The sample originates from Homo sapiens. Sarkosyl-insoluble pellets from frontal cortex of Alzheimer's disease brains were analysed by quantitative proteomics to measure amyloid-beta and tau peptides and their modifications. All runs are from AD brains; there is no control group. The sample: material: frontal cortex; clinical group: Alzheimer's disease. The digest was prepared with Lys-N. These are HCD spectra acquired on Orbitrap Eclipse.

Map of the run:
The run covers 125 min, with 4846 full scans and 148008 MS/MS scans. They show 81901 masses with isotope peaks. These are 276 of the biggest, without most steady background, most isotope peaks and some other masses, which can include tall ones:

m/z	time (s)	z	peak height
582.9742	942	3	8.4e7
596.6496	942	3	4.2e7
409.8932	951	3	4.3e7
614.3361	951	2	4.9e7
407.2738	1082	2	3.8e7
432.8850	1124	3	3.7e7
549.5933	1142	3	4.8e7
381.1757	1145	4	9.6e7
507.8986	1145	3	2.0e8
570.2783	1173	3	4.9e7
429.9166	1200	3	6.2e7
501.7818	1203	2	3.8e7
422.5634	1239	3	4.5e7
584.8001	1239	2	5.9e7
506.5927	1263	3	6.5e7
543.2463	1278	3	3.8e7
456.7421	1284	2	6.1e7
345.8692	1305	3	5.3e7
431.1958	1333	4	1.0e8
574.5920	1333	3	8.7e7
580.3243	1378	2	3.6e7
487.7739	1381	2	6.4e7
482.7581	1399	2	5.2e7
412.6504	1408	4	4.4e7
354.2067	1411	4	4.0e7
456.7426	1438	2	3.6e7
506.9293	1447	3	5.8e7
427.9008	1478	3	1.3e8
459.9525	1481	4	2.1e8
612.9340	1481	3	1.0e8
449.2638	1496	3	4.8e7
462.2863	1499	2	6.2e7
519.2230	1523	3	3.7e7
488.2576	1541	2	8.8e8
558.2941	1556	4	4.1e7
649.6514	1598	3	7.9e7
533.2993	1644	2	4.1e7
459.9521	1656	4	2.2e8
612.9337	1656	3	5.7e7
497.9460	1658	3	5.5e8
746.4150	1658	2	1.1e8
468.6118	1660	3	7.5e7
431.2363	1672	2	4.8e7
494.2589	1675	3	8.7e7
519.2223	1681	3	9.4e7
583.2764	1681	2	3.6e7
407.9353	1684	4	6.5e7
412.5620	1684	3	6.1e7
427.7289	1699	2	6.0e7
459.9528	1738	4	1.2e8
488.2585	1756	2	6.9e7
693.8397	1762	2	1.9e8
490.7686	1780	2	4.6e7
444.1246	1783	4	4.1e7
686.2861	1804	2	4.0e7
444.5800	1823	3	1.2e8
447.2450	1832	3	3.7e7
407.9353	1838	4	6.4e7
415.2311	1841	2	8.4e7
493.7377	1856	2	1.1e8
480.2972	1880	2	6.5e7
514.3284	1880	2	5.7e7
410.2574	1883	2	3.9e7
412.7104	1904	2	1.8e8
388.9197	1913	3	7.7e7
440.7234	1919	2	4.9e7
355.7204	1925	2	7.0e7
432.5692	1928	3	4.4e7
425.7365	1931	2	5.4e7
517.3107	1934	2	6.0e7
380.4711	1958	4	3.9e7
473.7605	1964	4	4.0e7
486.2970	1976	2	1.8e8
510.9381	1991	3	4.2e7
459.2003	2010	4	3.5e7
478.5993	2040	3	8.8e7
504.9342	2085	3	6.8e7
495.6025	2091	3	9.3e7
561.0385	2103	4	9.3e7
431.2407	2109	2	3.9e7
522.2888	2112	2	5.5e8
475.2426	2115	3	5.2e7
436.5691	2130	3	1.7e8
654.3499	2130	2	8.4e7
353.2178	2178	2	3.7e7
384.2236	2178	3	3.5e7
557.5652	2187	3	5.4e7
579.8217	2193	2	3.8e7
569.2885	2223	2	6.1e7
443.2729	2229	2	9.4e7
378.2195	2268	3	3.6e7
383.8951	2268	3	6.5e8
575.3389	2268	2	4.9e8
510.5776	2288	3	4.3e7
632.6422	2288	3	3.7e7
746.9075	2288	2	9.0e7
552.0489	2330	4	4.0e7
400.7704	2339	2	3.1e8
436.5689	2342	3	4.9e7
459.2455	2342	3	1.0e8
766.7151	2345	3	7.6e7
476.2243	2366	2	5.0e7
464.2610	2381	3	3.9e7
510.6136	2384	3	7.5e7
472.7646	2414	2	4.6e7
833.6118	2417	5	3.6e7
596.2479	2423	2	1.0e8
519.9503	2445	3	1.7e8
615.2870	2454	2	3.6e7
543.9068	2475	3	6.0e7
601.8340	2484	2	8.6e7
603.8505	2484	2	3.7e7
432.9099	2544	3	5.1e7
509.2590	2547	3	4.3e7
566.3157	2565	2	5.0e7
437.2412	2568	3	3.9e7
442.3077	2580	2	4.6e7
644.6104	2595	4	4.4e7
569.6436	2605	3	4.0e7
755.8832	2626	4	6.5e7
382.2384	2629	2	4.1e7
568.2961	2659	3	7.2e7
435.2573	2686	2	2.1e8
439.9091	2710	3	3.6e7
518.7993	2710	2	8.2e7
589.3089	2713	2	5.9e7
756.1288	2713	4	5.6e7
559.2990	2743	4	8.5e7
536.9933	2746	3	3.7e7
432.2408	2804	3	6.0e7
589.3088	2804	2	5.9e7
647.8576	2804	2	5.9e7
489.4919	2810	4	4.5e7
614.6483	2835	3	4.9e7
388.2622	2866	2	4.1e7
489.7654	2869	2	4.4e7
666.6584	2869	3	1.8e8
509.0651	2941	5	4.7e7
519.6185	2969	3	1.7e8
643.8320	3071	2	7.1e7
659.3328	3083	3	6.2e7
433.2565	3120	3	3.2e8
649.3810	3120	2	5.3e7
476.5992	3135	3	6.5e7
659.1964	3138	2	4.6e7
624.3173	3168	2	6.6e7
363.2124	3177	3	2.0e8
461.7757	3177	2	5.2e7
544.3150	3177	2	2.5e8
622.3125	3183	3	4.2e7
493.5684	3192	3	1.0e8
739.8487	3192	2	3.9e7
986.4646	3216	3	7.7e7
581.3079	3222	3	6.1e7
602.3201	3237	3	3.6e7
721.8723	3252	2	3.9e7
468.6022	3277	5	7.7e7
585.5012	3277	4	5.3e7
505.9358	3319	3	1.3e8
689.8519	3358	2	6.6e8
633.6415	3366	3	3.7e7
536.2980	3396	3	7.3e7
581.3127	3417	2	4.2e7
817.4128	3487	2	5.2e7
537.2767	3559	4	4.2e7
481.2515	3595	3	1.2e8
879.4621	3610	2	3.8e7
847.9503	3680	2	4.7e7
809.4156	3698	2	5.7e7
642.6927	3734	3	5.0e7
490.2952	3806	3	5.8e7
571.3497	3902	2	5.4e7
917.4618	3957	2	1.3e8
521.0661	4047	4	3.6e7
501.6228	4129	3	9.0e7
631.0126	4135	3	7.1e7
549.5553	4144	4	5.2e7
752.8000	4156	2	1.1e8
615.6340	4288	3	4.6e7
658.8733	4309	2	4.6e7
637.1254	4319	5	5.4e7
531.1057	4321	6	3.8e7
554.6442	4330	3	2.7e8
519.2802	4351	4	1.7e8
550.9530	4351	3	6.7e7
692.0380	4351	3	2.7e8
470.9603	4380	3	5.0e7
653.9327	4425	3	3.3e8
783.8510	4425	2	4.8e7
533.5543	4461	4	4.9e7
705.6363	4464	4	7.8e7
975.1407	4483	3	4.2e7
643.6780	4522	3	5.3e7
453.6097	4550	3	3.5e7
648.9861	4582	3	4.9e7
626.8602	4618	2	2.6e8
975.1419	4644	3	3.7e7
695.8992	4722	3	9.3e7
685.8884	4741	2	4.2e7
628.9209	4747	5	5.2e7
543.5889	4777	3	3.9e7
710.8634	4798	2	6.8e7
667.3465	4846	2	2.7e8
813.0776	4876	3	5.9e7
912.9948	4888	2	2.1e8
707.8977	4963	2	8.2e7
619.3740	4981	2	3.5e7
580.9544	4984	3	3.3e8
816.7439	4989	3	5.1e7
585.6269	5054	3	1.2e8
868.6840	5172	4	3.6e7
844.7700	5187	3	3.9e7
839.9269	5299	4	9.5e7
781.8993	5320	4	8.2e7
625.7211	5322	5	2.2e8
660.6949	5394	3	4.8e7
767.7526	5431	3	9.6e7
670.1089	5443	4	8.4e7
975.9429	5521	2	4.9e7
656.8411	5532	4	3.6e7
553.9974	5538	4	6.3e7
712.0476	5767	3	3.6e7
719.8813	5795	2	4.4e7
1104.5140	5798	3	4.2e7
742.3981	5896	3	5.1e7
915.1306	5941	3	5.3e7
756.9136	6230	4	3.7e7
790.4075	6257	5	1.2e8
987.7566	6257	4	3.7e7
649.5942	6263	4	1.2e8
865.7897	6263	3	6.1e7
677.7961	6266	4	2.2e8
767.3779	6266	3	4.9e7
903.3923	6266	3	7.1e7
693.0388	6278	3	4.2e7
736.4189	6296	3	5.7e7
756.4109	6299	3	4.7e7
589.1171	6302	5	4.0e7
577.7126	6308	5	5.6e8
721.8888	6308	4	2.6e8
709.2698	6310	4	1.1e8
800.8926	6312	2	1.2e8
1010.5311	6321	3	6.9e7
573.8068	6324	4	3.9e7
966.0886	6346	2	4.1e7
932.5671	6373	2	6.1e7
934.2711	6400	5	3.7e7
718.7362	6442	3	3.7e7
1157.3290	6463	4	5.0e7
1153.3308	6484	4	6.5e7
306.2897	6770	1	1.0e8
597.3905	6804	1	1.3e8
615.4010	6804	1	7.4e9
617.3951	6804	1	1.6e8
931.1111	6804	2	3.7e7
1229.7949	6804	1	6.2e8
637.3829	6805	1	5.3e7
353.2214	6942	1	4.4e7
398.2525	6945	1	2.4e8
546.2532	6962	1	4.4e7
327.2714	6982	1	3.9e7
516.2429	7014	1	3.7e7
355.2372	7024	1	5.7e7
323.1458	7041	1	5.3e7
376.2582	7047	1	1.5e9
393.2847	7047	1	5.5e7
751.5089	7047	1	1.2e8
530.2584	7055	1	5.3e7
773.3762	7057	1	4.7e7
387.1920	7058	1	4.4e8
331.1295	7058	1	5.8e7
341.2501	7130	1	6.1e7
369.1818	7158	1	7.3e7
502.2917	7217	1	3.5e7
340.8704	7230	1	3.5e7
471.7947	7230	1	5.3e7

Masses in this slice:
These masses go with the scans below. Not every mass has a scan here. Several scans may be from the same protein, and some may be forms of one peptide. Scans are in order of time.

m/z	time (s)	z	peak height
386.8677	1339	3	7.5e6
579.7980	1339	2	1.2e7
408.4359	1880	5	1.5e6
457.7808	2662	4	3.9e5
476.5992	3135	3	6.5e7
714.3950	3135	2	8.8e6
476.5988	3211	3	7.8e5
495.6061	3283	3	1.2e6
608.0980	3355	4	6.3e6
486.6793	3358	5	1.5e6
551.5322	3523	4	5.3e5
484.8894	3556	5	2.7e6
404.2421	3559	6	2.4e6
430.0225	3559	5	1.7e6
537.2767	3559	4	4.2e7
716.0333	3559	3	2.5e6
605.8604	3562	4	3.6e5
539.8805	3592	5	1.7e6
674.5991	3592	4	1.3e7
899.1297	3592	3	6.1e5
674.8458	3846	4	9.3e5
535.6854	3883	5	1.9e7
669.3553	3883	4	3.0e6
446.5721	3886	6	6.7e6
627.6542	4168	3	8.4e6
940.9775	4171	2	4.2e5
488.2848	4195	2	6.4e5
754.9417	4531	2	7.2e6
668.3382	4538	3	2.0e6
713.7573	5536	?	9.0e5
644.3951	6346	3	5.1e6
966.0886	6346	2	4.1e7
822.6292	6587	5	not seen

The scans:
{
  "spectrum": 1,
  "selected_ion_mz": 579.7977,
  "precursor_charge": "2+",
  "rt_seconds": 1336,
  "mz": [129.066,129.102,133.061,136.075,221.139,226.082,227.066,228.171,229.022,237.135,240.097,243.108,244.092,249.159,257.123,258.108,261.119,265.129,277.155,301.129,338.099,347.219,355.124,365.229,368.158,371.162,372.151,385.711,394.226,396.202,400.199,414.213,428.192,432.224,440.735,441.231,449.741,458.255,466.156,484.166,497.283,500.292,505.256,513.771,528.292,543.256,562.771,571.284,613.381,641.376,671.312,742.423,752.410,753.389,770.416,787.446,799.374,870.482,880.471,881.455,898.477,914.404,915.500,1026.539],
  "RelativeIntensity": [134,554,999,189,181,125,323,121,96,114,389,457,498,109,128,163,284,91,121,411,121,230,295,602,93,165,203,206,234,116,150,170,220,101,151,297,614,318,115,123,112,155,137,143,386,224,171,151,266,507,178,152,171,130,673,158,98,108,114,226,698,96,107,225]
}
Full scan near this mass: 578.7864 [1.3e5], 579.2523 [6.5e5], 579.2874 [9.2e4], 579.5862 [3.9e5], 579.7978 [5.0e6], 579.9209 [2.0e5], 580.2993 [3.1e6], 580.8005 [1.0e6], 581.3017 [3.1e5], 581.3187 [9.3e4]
Fragment matches:
  133.061 y1
  136.075 immonium Y
  228.171 b2
  237.135 internal VH
  240.097 internal EQ-H2O
  243.108 y2-H2O
  244.092 y2-NH3
  249.159 internal YL-CO
  257.123 internal QQ
  258.108 internal EQ
  261.119 y2
  277.155 internal YL
  301.129 internal HY
  347.219 b3-H2O
  365.229 b3
  372.151 y3-NH3
  385.711 b6++
  400.199 internal VHY
  414.213 internal HYL
  440.735 b7-H2O++
  441.231 b7-NH3++
  449.741 b7++
  505.256 b8-NH3++
  513.771 b8++
  528.292 b4
  543.256 internal HYLE
  571.284 prec-NH3++
  613.381 a5
  641.376 b5
  742.423 a6
  752.410 b6-H2O
  753.389 b6-NH3
  770.416 b6
  870.482 a7
  880.471 b7-H2O
  881.455 b7-NH3
  898.477 b7
  914.404 y7-NH3
  1026.539 b8
Sequence: KVHYLEQQN
Estimated confidence: 0.99

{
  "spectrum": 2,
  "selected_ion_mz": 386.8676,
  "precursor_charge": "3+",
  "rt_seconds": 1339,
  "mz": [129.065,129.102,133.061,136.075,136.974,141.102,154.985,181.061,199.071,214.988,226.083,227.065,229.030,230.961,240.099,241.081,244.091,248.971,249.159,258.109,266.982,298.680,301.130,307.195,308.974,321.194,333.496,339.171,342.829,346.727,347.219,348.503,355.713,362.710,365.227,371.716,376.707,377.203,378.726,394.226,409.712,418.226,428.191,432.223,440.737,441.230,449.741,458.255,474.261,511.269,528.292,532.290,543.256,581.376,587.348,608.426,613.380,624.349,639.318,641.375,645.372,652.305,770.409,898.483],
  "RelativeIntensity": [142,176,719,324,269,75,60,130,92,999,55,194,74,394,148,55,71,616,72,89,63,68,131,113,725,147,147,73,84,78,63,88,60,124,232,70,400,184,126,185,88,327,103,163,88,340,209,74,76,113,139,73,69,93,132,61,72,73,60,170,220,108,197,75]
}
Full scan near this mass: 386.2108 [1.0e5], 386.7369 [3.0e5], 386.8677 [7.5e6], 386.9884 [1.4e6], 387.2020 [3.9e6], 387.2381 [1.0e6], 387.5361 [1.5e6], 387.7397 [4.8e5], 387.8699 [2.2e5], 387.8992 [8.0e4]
Same neutral mass as scan 1, in a different charge state and at about the same time. The peaks in common include scan 1's b3, b4, b5, b6, b7, b7++ and y1.
Fragment matches:
  133.061 y1
  136.075 immonium Y
  244.091 y2-NH3
  321.194 b5++
  347.219 b3-H2O
  365.227 b3
  376.707 b6-H2O++
  377.203 b6-NH3++
  440.737 b7-H2O++
  441.230 b7-NH3++
  449.741 b7++
  511.269 b4-NH3
  528.292 b4
  543.256 internal HYLE
  613.380 a5
  624.349 b5-NH3
  641.375 b5
  770.409 b6
  898.483 b7
Sequence: KVHYLEQQN
Estimated confidence: 0.99

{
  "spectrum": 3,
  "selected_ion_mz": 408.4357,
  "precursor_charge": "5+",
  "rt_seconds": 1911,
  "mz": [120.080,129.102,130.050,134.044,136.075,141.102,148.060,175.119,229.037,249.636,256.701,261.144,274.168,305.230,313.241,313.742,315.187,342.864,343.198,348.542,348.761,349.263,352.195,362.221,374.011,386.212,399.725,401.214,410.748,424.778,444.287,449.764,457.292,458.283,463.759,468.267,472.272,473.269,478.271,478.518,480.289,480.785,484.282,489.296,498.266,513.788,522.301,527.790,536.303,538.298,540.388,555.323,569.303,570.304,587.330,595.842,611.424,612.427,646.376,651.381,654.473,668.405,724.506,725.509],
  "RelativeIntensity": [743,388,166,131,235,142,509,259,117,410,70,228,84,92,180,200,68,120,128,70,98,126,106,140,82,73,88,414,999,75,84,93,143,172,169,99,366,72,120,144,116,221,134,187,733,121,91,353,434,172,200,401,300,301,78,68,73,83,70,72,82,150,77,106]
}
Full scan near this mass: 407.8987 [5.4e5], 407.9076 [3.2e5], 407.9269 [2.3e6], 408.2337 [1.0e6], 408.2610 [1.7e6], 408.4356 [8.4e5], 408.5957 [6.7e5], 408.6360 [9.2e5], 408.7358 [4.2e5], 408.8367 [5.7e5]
Fragment matches:
  120.080 immonium F
  175.119 y1
  274.168 y7+++
  315.187 b9+++
  362.221 y6++
  401.214 internal FPVG
  410.748 y7++
  463.759 b9-NH3++
  472.272 b9++
  484.282 y8++
  527.790 b10-NH3++
  536.303 b10++
  646.376 internal PVGRVH
Sequence: KSRSSRAGLQFPVGRVHR
Estimated confidence: 0.90

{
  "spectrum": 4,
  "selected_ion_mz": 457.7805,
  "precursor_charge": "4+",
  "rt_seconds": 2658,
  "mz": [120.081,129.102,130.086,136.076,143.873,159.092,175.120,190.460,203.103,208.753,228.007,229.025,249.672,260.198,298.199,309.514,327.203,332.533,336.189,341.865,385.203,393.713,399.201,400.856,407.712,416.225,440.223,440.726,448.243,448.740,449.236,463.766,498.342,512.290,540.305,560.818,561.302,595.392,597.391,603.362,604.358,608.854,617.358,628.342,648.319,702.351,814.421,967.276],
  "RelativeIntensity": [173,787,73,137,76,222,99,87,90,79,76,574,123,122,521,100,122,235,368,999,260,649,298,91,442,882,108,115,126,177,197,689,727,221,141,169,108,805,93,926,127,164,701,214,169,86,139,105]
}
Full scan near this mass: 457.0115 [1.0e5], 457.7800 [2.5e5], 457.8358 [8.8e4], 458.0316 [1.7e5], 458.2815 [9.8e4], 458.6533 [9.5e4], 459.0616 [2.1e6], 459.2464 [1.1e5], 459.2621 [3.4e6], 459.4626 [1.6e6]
Fragment matches:
  175.120 y1
  249.672 y4++
  298.199 y5++
  309.514 b9+++
  341.865 b10+++
  463.766 b9++
  498.342 y4
  512.290 b10++
  560.818 b11++
  595.392 y5
  608.854 b12-NH3++
  617.358 b12++
Sequence: KTNRAARGAPPLPPILR
Estimated confidence: 0.90

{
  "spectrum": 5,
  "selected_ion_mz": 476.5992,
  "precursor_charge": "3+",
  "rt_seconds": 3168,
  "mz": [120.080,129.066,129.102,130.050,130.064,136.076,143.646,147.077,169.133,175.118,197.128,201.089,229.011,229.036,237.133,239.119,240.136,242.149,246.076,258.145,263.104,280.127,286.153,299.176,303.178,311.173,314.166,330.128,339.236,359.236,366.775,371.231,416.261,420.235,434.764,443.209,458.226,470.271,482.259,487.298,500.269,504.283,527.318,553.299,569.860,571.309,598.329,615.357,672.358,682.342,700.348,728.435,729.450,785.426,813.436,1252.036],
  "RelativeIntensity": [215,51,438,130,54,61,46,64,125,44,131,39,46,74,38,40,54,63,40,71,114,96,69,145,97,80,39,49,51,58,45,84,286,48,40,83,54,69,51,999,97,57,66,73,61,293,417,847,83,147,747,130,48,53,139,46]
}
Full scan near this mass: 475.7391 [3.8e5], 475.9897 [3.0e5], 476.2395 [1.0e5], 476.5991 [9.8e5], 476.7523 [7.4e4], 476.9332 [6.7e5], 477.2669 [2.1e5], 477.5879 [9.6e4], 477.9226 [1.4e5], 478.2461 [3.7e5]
Fragment matches:
  129.066 y1-H2O
  130.050 y1-NH3
  147.077 y1
  201.089 internal EA
  240.136 b2-H2O
  242.149 internal IQ
  258.145 b2
  303.178 y2
  330.128 internal EAE
  371.231 b3
  416.261 y3
  420.235 y7-H2O++
  470.271 y4-NH3
  482.259 b4-H2O
  487.298 y4
  500.269 b4
  553.299 b5-H2O
  571.309 b5
  598.329 y5-NH3
  615.357 y5
  672.358 a6
  682.342 b6-H2O
  700.348 b6
  728.435 y6
  813.436 b7
Sequence: KEIEAEIQALRQ
Estimated confidence: 0.99

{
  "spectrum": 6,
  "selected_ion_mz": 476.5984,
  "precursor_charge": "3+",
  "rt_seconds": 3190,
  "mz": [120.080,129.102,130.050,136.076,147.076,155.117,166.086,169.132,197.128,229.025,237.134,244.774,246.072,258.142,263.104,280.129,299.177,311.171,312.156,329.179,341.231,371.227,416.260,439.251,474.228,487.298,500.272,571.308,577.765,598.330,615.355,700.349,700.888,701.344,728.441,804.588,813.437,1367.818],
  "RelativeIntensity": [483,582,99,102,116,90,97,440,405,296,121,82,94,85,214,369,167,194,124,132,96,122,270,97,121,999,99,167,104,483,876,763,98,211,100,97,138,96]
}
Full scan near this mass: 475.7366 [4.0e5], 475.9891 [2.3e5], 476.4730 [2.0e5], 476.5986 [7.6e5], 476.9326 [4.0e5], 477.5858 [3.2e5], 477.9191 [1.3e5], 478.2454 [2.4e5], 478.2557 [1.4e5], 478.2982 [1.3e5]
The same precursor as scan 5 and at about the same time. Shared peaks include that scan's b5, b6, b7, y1, y3, y4, y5 and y6.
Fragment matches:
  130.050 y1-NH3
  147.076 y1
  258.142 b2
  341.231 internal ALR
  371.227 b3
  416.260 y3
  487.298 y4
  500.272 b4
  571.308 b5
  598.330 y5-NH3
  615.355 y5
  700.349 b6
  728.441 y6
  813.437 b7
Sequence: KEIEAEIQALRQ
Estimated confidence: 0.99

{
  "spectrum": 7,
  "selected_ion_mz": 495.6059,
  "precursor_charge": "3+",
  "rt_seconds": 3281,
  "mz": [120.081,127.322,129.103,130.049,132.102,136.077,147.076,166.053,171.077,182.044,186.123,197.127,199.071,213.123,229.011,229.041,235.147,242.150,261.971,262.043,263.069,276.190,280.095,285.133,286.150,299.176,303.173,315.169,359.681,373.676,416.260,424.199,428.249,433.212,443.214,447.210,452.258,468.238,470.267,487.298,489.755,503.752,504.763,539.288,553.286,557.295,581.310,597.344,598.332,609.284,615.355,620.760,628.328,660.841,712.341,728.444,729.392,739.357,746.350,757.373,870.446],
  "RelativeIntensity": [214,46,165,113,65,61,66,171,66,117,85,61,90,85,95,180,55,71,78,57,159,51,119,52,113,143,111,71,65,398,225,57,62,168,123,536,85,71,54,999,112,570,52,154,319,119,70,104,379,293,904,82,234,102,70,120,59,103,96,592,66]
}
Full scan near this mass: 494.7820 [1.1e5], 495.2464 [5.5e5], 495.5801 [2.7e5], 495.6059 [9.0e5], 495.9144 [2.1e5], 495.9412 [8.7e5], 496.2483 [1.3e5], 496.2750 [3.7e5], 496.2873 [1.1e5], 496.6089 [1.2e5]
Fragment matches:
  130.049 y1-NH3
  147.076 y1
  186.123 b1
  242.150 internal IQ
  286.150 y2-NH3
  303.173 y2
  315.169 b2
  416.260 y3
  428.249 b3
  443.214 internal EIEA
  470.267 y4-NH3
  487.298 y4
  539.288 b4-H2O
  557.295 b4
  598.332 y5-NH3
  615.355 y5
  628.328 b5
  728.444 y6
  739.357 b6-H2O
  757.373 b6
  870.446 b7
Sequence: [Carbamidomethyl]-KEIEAEIQALRQ
Estimated confidence: 0.30
Close rivals: KE[Carbamidomethyl]IEAEIQALRQ (0.30); K[Carbamidomethyl]EIEAEIQALRQ (0.25)

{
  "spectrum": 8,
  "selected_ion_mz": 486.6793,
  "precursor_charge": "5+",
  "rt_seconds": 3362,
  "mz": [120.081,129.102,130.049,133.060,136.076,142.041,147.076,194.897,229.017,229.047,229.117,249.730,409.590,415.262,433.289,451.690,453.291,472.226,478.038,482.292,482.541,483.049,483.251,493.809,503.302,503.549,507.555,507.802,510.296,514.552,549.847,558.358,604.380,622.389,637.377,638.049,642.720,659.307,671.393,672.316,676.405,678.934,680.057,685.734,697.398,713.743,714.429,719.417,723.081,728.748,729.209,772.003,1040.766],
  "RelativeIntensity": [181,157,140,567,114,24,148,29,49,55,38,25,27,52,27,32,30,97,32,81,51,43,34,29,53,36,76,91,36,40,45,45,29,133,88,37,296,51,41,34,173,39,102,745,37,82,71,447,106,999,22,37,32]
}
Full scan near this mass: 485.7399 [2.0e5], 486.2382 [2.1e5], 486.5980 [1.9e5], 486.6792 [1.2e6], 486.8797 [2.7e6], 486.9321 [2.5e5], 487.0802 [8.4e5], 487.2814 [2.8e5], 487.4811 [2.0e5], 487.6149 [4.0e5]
Fragment matches:
  133.060 y1
  229.117 y2-NH3
  415.262 b10+++
  433.289 b7++
  549.847 b9-NH3++
  558.358 b9++
  604.380 b15+++
  622.389 b10++
  642.720 b16+++
  678.934 b11++
  685.734 b17+++
  728.748 b18+++
Sequence: KTRIIPRHLQLAIRNDEELN
Estimated confidence: 0.90

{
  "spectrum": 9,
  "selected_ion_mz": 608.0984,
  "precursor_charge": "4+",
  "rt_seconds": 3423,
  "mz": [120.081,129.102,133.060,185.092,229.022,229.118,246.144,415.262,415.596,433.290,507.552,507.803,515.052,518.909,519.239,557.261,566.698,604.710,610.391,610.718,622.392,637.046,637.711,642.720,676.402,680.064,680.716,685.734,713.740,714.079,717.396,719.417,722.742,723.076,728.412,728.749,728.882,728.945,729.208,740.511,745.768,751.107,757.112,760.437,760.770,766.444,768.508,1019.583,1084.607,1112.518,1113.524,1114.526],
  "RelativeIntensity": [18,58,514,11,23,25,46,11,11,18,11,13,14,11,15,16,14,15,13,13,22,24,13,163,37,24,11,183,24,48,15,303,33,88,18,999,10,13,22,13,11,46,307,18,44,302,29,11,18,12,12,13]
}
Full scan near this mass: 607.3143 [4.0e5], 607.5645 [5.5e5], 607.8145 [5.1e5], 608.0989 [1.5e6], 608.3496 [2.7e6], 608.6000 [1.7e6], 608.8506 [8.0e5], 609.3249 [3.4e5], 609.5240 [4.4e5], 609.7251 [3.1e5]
Same neutral mass as scan 8, at another charge. Recurring here: scan 8's b7++, b10++, b10+++, b16+++, b17+++, b18+++ and y1.
Fragment matches:
  133.060 y1
  229.118 y2-NH3
  246.144 y2
  415.262 b10+++
  415.596 b10+++ isotope
  433.290 b7++
  622.392 b10++
  642.720 b16+++
  685.734 b17+++
  728.749 b18+++
  766.444 b19+++
  1019.583 b17-NH3++
Sequence: KTRIIPRHLQLAIRNDEELN
Estimated confidence: 0.90

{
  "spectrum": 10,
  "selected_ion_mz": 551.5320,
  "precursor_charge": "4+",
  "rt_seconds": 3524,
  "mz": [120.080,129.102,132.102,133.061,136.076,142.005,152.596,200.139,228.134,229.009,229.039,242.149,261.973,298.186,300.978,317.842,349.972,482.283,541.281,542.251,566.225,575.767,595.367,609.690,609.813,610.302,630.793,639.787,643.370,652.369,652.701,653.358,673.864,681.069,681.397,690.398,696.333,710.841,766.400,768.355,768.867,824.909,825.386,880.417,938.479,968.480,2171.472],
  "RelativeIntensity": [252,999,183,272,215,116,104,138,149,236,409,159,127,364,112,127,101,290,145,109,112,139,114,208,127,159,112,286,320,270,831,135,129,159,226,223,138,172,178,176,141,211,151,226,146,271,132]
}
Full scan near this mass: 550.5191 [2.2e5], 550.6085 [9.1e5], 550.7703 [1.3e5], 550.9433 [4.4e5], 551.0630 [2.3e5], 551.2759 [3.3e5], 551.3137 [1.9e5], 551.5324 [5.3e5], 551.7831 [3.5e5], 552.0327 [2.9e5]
Fragment matches:
  132.102 y1
  200.139 b2
  298.186 y4++
  482.283 y3
  541.281 y8++
  595.367 y4
  609.813 y9++
  710.841 y11++
  766.400 b7-NH3
  768.355 y12++
  824.909 y13++
  880.417 y14-NH3++
  938.479 y15++
  968.480 y7
Sequence: KAQVQLDSDHLEEDIH[Carbamidomethyl]RL
Estimated confidence: 0.70

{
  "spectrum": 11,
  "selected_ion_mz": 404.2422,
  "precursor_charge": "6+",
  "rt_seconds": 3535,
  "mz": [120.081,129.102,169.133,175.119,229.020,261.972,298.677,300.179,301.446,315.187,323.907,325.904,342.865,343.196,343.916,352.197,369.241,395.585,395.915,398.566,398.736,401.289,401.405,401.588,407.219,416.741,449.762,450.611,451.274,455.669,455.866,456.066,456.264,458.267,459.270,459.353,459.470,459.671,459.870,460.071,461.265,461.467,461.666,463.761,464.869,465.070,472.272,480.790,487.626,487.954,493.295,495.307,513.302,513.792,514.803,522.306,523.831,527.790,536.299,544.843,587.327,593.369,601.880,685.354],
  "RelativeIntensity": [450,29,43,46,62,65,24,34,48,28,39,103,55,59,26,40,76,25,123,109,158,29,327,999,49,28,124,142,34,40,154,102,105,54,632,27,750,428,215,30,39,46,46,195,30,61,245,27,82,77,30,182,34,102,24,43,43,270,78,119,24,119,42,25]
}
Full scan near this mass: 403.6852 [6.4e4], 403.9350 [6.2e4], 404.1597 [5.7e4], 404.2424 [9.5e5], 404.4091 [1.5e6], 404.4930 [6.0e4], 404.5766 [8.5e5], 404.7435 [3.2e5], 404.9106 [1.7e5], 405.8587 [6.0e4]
Compared with scan 3, this peptide measures about 382.27 Da heavier. Shared peaks include that scan's b9++, b9+++, b10++ and y1. Shifted by that mass, divided by the ion's charge: scan 3's y7++ to 601.880 (y10++ here), y7+++ to 401.588 (y10+++ here).
Fragment matches:
  120.081 immonium F
  175.119 y1
  315.187 b9+++
  343.196 b6-NH3++
  369.241 y9+++
  401.289 y3
  401.405 prec-NH3^6
  401.588 y10+++
  407.219 b8-NH3++
  450.611 y11+++
  459.270 b4
  463.761 b9-NH3++
  472.272 b9++
  493.295 y12+++
  495.307 y8-NH3++
  527.790 b10-NH3++
  536.299 b10++
  544.843 y9-NH3++
  593.369 y10-NH3++
  601.880 y10++
Sequence: KSRSSRAGLQFPVGRVHRLLR
Estimated confidence: 0.90

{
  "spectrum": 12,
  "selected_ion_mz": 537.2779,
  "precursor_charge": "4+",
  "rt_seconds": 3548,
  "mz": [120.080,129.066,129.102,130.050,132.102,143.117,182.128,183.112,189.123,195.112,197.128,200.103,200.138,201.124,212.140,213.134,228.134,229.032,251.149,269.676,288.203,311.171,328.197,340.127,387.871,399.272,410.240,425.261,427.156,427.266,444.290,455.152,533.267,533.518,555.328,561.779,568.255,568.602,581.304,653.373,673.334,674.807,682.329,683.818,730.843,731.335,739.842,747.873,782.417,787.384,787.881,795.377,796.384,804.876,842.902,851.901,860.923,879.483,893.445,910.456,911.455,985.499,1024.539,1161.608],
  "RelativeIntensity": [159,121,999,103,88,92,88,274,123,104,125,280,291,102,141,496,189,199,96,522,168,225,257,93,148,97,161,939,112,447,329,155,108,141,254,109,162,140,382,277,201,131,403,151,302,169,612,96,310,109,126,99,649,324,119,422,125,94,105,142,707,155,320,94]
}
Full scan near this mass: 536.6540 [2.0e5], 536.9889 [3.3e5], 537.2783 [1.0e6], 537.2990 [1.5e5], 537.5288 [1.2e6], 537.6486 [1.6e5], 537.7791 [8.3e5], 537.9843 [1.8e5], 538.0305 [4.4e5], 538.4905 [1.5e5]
Fragment matches:
  132.102 y1
  182.128 b2-H2O
  183.112 b2-NH3
  200.103 internal AQ
  200.138 b2
  213.134 y3++
  228.134 internal QV
  251.149 internal HL
  269.676 y4++
  288.203 y2
  311.171 b3-NH3
  328.197 b3
  340.127 internal SDH
  387.871 y9+++
  399.272 a4
  410.240 b4-NH3
  425.261 y3
  427.266 b4
  455.152 internal DSDH
  555.328 b5
  561.779 b10++
  581.304 y9++
  653.373 y5
  673.334 y17+++
  682.329 y11++
  730.843 y12-H2O++
  731.335 y12-NH3++
  739.842 y12++
  782.417 y6
  787.384 y13-H2O++
  787.881 y13-NH3++
  796.384 y13++
  804.876 b14++
  851.901 y14-NH3++
  893.445 y7-H2O
  911.455 y7
  985.499 b9
  1024.539 y8
  1161.608 y9
Sequence: KAQVQLDSDHLEEDIHRL
Estimated confidence: 0.99

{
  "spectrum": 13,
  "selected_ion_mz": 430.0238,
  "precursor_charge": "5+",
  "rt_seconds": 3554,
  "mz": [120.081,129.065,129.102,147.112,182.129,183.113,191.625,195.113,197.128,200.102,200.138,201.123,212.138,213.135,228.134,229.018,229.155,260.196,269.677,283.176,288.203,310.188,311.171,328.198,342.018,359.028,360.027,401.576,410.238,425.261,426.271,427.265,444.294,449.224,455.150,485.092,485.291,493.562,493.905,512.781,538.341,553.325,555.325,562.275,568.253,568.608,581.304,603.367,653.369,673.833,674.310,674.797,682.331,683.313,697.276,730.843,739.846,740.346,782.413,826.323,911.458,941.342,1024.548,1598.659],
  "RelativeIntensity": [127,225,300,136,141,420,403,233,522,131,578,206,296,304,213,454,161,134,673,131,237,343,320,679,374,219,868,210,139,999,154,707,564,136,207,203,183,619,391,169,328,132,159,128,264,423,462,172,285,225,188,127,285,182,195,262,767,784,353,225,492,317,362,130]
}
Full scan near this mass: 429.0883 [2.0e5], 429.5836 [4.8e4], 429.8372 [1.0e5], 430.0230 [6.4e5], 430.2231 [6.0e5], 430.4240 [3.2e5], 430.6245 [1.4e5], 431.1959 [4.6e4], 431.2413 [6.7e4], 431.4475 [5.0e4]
Same neutral mass as scan 12, at another charge and at about the same time. The peaks in common include scan 12's y4++, y5, y6, y7, y8, y9++, y11++ and y12++.
Fragment matches:
  182.129 b2-H2O
  183.113 b2-NH3
  200.102 internal AQ
  200.138 b2
  213.135 y3++
  228.134 internal QV
  269.677 y4++
  288.203 y2
  310.188 b3-H2O
  311.171 b3-NH3
  328.198 b3
  410.238 b4-NH3
  425.261 y3
  427.265 b4
  455.150 internal DSDH
  493.562 y12+++
  538.341 y4
  555.325 b5
  581.304 y9++
  653.369 y5
  673.833 b12-H2O++
  682.331 y11++
  730.843 y12-H2O++
  739.846 y12++
  740.346 y12++ isotope
  782.413 y6
  911.458 y7
  1024.548 y8
Sequence: KAQVQLDSDHLEEDIHRL
Estimated confidence: 0.99

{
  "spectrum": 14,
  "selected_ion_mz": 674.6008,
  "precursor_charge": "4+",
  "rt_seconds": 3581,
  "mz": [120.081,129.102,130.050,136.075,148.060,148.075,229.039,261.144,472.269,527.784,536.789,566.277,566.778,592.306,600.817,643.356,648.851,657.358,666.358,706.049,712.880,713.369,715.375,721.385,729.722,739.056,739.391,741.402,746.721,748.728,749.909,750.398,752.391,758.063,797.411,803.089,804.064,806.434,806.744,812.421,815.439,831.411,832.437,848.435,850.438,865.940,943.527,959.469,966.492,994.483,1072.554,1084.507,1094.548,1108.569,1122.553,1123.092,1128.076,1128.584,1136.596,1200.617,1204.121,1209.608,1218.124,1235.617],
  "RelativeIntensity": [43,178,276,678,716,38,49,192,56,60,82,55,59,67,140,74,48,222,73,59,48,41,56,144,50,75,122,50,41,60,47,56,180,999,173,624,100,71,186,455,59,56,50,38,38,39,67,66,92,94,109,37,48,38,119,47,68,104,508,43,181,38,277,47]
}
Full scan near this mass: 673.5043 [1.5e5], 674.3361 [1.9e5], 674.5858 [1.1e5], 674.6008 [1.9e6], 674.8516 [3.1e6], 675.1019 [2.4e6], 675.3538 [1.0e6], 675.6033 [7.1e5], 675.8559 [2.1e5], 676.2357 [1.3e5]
Fragment matches:
  120.081 immonium F
  130.050 y1-H2O
  136.075 immonium Y
  148.060 y1
  261.144 y2
  472.269 b8++
  527.784 b9-H2O++
  536.789 b9++
  592.306 b10-NH3++
  600.817 b10++
  648.851 b11-NH3++
  657.358 b11++
  666.358 b17+++
  712.880 b12-NH3++
  715.375 b18+++
  721.385 b12++
  739.056 b19+++
  739.391 b19+++ isotope
  741.402 b13-NH3++
  749.909 b13++
  758.063 b20+++
  797.411 b7-H2O
  806.434 b14++
  812.421 y14++
  815.439 b7
  943.527 b8
  1072.554 b9
  1084.507 y9
  1128.076 b20-NH3++
  1128.584 b20-NH3++ isotope
  1136.596 b20++
  1200.617 b10
  1209.608 b21-NH3++
  1218.124 b21++
Sequence: KLSRSNEKEQLQGLNDRFAGYIE
Estimated confidence: 0.99

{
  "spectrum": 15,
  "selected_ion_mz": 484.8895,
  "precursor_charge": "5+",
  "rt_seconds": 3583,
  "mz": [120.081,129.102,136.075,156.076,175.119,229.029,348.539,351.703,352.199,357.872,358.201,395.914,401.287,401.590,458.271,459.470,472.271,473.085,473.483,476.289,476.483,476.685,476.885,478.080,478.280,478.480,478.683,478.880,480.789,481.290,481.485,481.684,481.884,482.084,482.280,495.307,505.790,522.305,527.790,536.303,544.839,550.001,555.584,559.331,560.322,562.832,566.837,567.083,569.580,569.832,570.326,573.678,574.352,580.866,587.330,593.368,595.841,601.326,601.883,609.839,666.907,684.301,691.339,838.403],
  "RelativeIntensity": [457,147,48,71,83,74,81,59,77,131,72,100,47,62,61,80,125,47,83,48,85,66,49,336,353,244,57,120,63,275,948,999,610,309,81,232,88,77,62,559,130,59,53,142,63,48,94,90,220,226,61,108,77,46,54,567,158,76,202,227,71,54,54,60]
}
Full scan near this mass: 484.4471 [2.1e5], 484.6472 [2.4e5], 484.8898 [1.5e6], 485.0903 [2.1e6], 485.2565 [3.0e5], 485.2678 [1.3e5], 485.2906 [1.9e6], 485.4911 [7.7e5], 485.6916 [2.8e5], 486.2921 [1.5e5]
Same neutral mass as scan 11, in a different charge state. Shared peaks include scan 11's b9++, b10++, y1, y3, y10++ and y10+++.
Fragment matches:
  120.081 immonium F
  175.119 y1
  351.703 b6++
  357.872 b10+++
  401.287 y3
  401.590 y10+++
  472.271 b9++
  481.290 prec-H2O^5
  481.485 prec-NH3^5
  481.684 prec-NH3^5 isotope
  481.884 prec-NH3^5 2nd isotope
  482.084 prec-NH3^5 3rd isotope
  495.307 y8-NH3++
  527.790 b10-NH3++
  536.303 b10++
  544.839 y9-NH3++
  550.001 y14+++
  573.678 y15+++
  593.368 y10-NH3++
  601.326 b11-NH3++
  601.883 y10++
  609.839 b11++
  666.907 y11-NH3++
Sequence: KSRSSRAGLQFPVGRVHRLLR
Estimated confidence: 0.90

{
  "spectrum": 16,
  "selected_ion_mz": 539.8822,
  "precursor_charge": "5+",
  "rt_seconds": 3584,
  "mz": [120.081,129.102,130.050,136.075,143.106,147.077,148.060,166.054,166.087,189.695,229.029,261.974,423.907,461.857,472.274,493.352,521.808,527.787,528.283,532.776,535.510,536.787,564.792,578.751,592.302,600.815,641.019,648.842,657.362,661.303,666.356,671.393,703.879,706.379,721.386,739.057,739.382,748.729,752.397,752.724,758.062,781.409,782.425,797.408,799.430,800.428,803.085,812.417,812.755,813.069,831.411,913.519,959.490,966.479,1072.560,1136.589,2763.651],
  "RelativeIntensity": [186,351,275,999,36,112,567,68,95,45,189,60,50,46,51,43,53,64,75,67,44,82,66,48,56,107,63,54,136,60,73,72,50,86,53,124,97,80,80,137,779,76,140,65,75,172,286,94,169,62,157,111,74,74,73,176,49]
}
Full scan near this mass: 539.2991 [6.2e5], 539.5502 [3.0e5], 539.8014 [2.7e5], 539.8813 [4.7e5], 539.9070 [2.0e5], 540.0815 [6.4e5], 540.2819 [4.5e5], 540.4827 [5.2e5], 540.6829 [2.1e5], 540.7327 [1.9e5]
The same neutral mass as scan 14, in a different charge state and at about the same time. The peaks in common include that scan's b11++, b12++, b17+++, b19+++, b20++, b20+++, y1 and y14++.
Fragment matches:
  120.081 immonium F
  130.050 y1-H2O
  136.075 immonium Y
  148.060 y1
  472.274 b8++
  527.787 b9-H2O++
  528.283 b9-NH3++
  536.787 b9++
  592.302 b10-NH3++
  600.815 b10++
  648.842 b11-NH3++
  657.362 b11++
  666.356 b17+++
  721.386 b12++
  739.057 b19+++
  739.382 y13-H2O++
  758.062 b20+++
  812.417 y14++
  1072.560 b9
  1136.589 b20++
Sequence: KLSRSNEKEQLQGLNDRFAGYIE
Estimated confidence: 0.90

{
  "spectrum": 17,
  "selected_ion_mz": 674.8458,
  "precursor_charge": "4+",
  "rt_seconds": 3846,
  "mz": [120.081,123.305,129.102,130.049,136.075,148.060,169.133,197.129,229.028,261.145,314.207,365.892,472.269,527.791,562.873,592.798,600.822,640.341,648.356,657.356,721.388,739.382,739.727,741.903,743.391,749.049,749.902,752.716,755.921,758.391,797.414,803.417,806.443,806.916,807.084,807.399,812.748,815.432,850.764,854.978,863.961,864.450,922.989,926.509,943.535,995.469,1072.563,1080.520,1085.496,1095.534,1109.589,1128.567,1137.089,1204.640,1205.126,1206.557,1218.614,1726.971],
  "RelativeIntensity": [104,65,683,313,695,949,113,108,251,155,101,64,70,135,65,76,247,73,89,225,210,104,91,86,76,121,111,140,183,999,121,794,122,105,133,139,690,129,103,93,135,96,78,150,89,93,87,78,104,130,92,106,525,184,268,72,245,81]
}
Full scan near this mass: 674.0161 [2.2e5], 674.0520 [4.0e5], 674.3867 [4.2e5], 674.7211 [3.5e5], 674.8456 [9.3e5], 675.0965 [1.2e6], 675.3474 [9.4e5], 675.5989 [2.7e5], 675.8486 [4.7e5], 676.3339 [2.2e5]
Compared with scan 16, the neutral mass is about 0.98 Da heavier. Shared peaks include scan 16's b8++, b9, b10++, b11++, b12++ and y1. Shifted by that mass, divided by the ion's charge: that scan's b19+++ to 739.382, b20++ to 1137.089, b20+++ to 758.391.
Fragment matches:
  120.081 immonium F
  130.049 y1-H2O
  136.075 immonium Y
  148.060 y1
  261.145 y2
  472.269 b8++
  527.791 b9-H2O++
  600.822 b10++
  648.356 b11-H2O++
  657.356 b11++
  721.388 b12++
  739.382 b19+++
  749.902 b13++
  758.391 b20+++
  797.414 b7-H2O
  806.443 b14++
  812.748 b21+++
  815.432 b7
  863.961 b15++
  926.509 b8-NH3
  943.535 b8
  1072.563 b9
  1085.496 y9
  1128.567 b20-NH3++
  1137.089 b20++
  1218.614 b21++
Sequence: KLSRSNEKEQLQGLN[Deamidated]DRFAGYIE
Estimated confidence: 0.98

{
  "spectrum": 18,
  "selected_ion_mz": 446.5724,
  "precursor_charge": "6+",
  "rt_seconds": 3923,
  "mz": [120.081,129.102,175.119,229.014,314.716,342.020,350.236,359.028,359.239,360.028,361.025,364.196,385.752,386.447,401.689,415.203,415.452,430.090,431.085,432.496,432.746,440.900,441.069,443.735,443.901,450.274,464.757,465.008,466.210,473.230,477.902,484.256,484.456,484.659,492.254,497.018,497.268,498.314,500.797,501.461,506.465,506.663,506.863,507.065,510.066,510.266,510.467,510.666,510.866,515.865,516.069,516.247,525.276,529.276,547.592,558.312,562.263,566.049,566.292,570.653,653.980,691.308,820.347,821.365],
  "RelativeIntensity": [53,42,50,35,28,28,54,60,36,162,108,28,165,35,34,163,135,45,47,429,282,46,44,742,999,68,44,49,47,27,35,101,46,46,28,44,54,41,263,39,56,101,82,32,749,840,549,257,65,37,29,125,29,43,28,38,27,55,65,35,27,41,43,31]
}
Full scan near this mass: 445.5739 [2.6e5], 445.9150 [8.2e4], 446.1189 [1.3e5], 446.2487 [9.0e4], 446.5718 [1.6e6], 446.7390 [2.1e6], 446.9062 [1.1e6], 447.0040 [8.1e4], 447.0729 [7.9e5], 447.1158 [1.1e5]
Fragment matches:
  120.081 immonium F
  175.119 y1
  314.716 y5++
  350.236 y6++
  359.239 y3
  385.752 y7++
  401.689 b6-NH3++
  443.735 prec-NH3^6
  443.901 prec-NH3^6 isotope
  450.274 y8++
  466.210 b7-NH3++
  498.314 y4-NH3
  500.797 y9++
  558.312 y10++
Sequence: KERFEEEARLRDDTEAAIRALR
Estimated confidence: 0.90

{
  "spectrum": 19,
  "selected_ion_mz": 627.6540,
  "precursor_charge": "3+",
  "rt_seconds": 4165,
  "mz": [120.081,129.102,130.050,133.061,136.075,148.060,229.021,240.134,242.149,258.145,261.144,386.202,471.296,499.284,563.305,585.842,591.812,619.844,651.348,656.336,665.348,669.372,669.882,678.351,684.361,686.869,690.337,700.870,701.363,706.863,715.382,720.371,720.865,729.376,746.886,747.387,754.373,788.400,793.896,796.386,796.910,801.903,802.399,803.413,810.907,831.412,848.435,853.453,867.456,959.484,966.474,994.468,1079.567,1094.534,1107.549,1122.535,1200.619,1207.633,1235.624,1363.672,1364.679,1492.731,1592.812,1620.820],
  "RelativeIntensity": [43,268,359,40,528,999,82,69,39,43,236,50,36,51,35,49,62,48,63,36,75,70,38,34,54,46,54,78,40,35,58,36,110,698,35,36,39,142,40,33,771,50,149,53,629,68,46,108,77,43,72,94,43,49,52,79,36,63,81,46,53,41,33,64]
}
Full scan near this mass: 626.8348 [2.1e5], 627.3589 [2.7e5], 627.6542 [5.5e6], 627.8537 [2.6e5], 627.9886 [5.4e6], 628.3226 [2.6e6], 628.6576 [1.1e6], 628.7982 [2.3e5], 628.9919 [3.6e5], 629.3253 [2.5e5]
Relative to scan 14, the neutral mass is about 814.43 Da lighter. Recurring here: that scan's y1 and y2. Moved by the same mass, divided by the ion's charge: that scan's b20++ to 729.376 (b13++ here), b21++ to 810.907 (b14++ here).
Fragment matches:
  120.081 immonium F
  130.050 y1-H2O
  136.075 immonium Y
  148.060 y1
  240.134 b2-H2O
  242.149 internal QL
  258.145 b2
  261.144 y2
  386.202 b3
  499.284 b4
  591.812 b10++
  656.336 b11-H2O++
  665.348 b11++
  684.361 b6
  700.870 b12++
  720.371 b13-H2O++
  720.865 b13-NH3++
  729.376 b13++
  801.903 b14-H2O++
  802.399 b14-NH3++
  803.413 y14-H2O++
  810.907 b14++
  867.456 b15++
  1592.812 a14
  1620.820 b14
Sequence: KEQLQGLNDRFAGYIE
Estimated confidence: 0.99

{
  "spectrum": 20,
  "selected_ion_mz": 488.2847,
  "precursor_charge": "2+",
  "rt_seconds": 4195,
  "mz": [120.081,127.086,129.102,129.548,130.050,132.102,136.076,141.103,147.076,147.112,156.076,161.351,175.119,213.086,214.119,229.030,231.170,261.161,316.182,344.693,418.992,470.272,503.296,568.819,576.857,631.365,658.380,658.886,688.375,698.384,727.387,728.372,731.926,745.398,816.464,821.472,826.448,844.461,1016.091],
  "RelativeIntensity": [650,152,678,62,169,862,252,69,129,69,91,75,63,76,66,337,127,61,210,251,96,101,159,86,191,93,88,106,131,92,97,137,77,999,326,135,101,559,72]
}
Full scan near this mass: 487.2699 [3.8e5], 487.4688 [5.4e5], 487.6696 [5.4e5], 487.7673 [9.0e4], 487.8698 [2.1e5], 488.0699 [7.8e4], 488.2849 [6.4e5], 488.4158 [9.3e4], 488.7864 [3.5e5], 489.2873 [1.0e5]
Fragment matches:
  120.081 immonium F
  132.102 y1
  214.119 internal GGV
  231.170 y2
  261.161 internal LF
  316.182 b6++
  344.693 b7++
  503.296 b5
  688.375 b7
  727.387 b8-H2O
  728.372 b8-NH3
  745.398 b8
  826.448 b9-H2O
  844.461 b9
Sequence: KGGLFQGGVL
Estimated confidence: 0.99

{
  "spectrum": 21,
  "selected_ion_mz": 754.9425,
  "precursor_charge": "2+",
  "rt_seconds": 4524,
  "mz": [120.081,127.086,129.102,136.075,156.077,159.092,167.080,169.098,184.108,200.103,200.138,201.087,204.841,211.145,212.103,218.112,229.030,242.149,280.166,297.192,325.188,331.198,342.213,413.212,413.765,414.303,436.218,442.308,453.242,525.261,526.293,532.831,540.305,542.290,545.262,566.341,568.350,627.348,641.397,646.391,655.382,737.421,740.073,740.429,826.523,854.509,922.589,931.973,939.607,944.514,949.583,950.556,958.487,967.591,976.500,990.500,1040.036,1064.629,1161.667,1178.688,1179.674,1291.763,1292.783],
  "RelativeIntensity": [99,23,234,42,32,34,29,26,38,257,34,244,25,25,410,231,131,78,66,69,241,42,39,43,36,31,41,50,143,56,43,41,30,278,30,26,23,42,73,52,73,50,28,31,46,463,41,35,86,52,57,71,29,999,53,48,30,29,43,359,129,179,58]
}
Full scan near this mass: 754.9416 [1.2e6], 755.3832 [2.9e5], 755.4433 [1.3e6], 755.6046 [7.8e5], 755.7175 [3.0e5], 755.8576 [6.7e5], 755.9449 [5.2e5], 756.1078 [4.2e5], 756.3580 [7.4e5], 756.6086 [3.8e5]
Fragment matches:
  184.108 internal PN-CO
  200.103 y2-H2O
  201.087 y2-NH3
  211.145 b2-NH3
  212.103 internal PN
  218.112 y2
  242.149 internal IQ
  325.188 internal LPN
  331.198 y3
  442.308 b4
  453.242 internal PNIQ
  525.261 y5-NH3
  532.831 b11++
  542.290 y5
  641.397 b6
  646.391 b13++
  655.382 y6
  737.421 b8-H2O
  854.509 b9
  949.583 b10-H2O
  950.556 b10-NH3
  967.591 b10
  1064.629 b11
  1161.667 b12-NH3
  1178.688 b12
  1291.763 b13
Sequence: KVTIAQGGVLPNIQA
Estimated confidence: 0.99

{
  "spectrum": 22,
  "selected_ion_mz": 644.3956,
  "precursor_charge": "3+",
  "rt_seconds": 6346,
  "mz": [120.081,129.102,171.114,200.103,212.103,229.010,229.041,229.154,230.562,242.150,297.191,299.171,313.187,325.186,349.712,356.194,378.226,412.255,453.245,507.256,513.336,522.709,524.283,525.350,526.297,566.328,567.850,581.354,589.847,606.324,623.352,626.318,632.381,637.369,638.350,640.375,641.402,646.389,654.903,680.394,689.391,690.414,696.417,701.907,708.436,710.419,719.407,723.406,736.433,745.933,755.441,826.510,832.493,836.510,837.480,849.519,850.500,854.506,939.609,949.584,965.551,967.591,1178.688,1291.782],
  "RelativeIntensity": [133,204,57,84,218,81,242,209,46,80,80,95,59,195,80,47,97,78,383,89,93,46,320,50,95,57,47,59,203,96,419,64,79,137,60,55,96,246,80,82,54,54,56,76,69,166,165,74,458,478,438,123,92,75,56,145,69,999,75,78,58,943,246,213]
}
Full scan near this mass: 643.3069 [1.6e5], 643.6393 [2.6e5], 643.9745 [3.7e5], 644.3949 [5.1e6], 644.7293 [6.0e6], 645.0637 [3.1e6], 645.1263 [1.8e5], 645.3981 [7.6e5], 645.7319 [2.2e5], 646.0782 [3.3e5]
Compared with scan 21, the neutral mass is about 422.29 Da heavier. Recurring here: that scan's b6, b9, b10, b12, b13 and b13++.
Fragment matches:
  171.114 internal AV
  200.103 internal AQ
  212.103 internal PN
  229.154 y2
  242.150 internal IQ
  299.171 internal QAV
  313.187 internal IAQ
  325.186 internal LPN
  349.712 b7++
  356.194 internal NIQ
  378.226 b8++
  412.255 internal IQAV
  453.245 internal PNIQ
  513.336 b5
  524.283 internal PNIQA
  589.847 b12++
  623.352 internal PNIQAV
  641.402 b6
  646.389 b13++
  701.907 b14-NH3++
  710.419 b14++
  745.933 b15++
  755.441 b8
  826.510 a9
  837.480 b9-NH3
  850.500 y8-NH3
  854.506 b9
  949.584 b10-H2O
  967.591 b10
  1178.688 b12
  1291.782 b13
Sequence: KVTIAQGGVLPNIQAVLLP
Estimated confidence: 0.99

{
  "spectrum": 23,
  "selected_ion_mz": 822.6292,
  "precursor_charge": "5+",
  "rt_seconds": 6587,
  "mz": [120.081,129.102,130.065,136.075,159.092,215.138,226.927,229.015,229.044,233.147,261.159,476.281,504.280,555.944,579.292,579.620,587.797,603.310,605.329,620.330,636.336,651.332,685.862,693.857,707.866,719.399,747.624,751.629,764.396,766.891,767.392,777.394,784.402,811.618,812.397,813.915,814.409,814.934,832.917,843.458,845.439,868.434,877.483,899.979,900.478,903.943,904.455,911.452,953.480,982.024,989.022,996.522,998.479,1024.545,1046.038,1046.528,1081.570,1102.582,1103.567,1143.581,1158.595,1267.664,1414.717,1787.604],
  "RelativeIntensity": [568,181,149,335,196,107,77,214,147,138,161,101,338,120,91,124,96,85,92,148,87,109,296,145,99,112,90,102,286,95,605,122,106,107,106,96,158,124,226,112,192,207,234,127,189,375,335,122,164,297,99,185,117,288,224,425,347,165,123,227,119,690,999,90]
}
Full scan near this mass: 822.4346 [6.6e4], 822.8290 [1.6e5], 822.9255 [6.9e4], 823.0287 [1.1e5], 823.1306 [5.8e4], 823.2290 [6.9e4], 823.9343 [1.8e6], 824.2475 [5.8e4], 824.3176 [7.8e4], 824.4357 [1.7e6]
Fragment matches:
  129.102 y1-H2O
  136.075 immonium Y
  261.159 y2
  579.292 b17+++
  587.797 b12++
  603.310 y5
  636.336 b13++
  685.862 b14++
  767.392 b15++
  784.402 y15-NH3++
  832.917 b16++
  843.458 y16++
  845.439 y8
  868.434 b17++
  899.979 y17++
  900.478 b8-H2O
  903.943 b18++
  953.480 b19++
  1046.038 y19++
  1046.528 b10
  1102.582 y20++
  1103.567 b11
  1143.581 y21-NH3++
  1158.595 y11
Sequence: KGNYAERVGAGAPVYMAAVLEYLTAEILELAGNAARDNK
Estimated confidence: 0.90

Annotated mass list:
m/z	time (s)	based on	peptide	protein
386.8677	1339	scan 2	KVHYLEQQN	NEFM
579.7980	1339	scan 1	KVHYLEQQN	NEFM
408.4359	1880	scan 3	KSRSSRAGLQFPVGRVHR	H2AC18 (or a close relative)
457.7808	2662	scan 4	KTNRAARGAPPLPPILR	WIPF2
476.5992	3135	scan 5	KEIEAEIQALRQ	NEFM
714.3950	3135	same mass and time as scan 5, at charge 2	KEIEAEIQALRQ	NEFM
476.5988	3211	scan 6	KEIEAEIQALRQ	NEFM
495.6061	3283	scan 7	[Carbamidomethyl]-KEIEAEIQALRQ (site uncertain)	NEFM
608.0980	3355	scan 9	KTRIIPRHLQLAIRNDEELN	H2AC18 (or a close relative)
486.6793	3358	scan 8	KTRIIPRHLQLAIRNDEELN	H2AC18 (or a close relative)
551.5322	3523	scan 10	KAQVQLDSDHLEEDIH[Carbamidomethyl]RL (uncertain)	NEFM, if the peptide is right
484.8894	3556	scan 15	KSRSSRAGLQFPVGRVHRLLR	H2AC18 (or a close relative)
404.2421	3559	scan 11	KSRSSRAGLQFPVGRVHRLLR	H2AC18 (or a close relative)
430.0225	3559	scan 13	KAQVQLDSDHLEEDIHRL	NEFM
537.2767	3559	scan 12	KAQVQLDSDHLEEDIHRL	NEFM
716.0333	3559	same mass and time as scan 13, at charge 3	KAQVQLDSDHLEEDIHRL	NEFM
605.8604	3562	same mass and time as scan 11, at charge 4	KSRSSRAGLQFPVGRVHRLLR	H2AC18 (or a close relative)
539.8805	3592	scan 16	KLSRSNEKEQLQGLNDRFAGYIE	NEFM
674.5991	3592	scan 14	KLSRSNEKEQLQGLNDRFAGYIE	NEFM
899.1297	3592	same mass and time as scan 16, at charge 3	KLSRSNEKEQLQGLNDRFAGYIE	NEFM
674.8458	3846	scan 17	KLSRSNEKEQLQGLN[Deamidated]DRFAGYIE	NEFM
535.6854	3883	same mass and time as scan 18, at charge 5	KERFEEEARLRDDTEAAIRALR	NEFM
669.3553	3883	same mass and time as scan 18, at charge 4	KERFEEEARLRDDTEAAIRALR	NEFM
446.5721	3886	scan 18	KERFEEEARLRDDTEAAIRALR	NEFM
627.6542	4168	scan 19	KEQLQGLNDRFAGYIE	NEFM
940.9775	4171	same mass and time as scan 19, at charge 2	KEQLQGLNDRFAGYIE	NEFM
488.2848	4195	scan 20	KGGLFQGGVL	WIPF2
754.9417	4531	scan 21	KVTIAQGGVLPNIQA	H2AC18 (or a close relative)
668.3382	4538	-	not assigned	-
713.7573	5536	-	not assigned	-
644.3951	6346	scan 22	KVTIAQGGVLPNIQAVLLP	H2AC18 (or a close relative)
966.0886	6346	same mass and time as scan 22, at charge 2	KVTIAQGGVLPNIQAVLLP	H2AC18 (or a close relative)
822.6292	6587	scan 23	KGNYAERVGAGAPVYMAAVLEYLTAEILELAGNAARDNK	H2AC18 (or a close relative)

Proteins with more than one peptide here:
- Scans 1, 2, 5, 6, 7, 12, 13, 14, 16, 17, 18 and 19: 6 peptides of Neurofilament medium polypeptide (NEFM, P07197). These scans cover residues 95-138 and 168-207 of its 916 residues. Scan 10 may belong here too.
- Scans 3, 8, 9, 11, 15, 21, 22 and 23: 6 peptides of Histone H2A type 2-A (H2AC18, Q6FI13). These scans cover residues 16-95 and 100-118 of its 130 residues. Each could also come from a close relative.
- Scans 4 and 20: 2 peptides of WAS/WASL-interacting protein family member 2 (WIPF2, Q8TF74). These scans cover residues 84-93 and 424-440 of its 440 residues.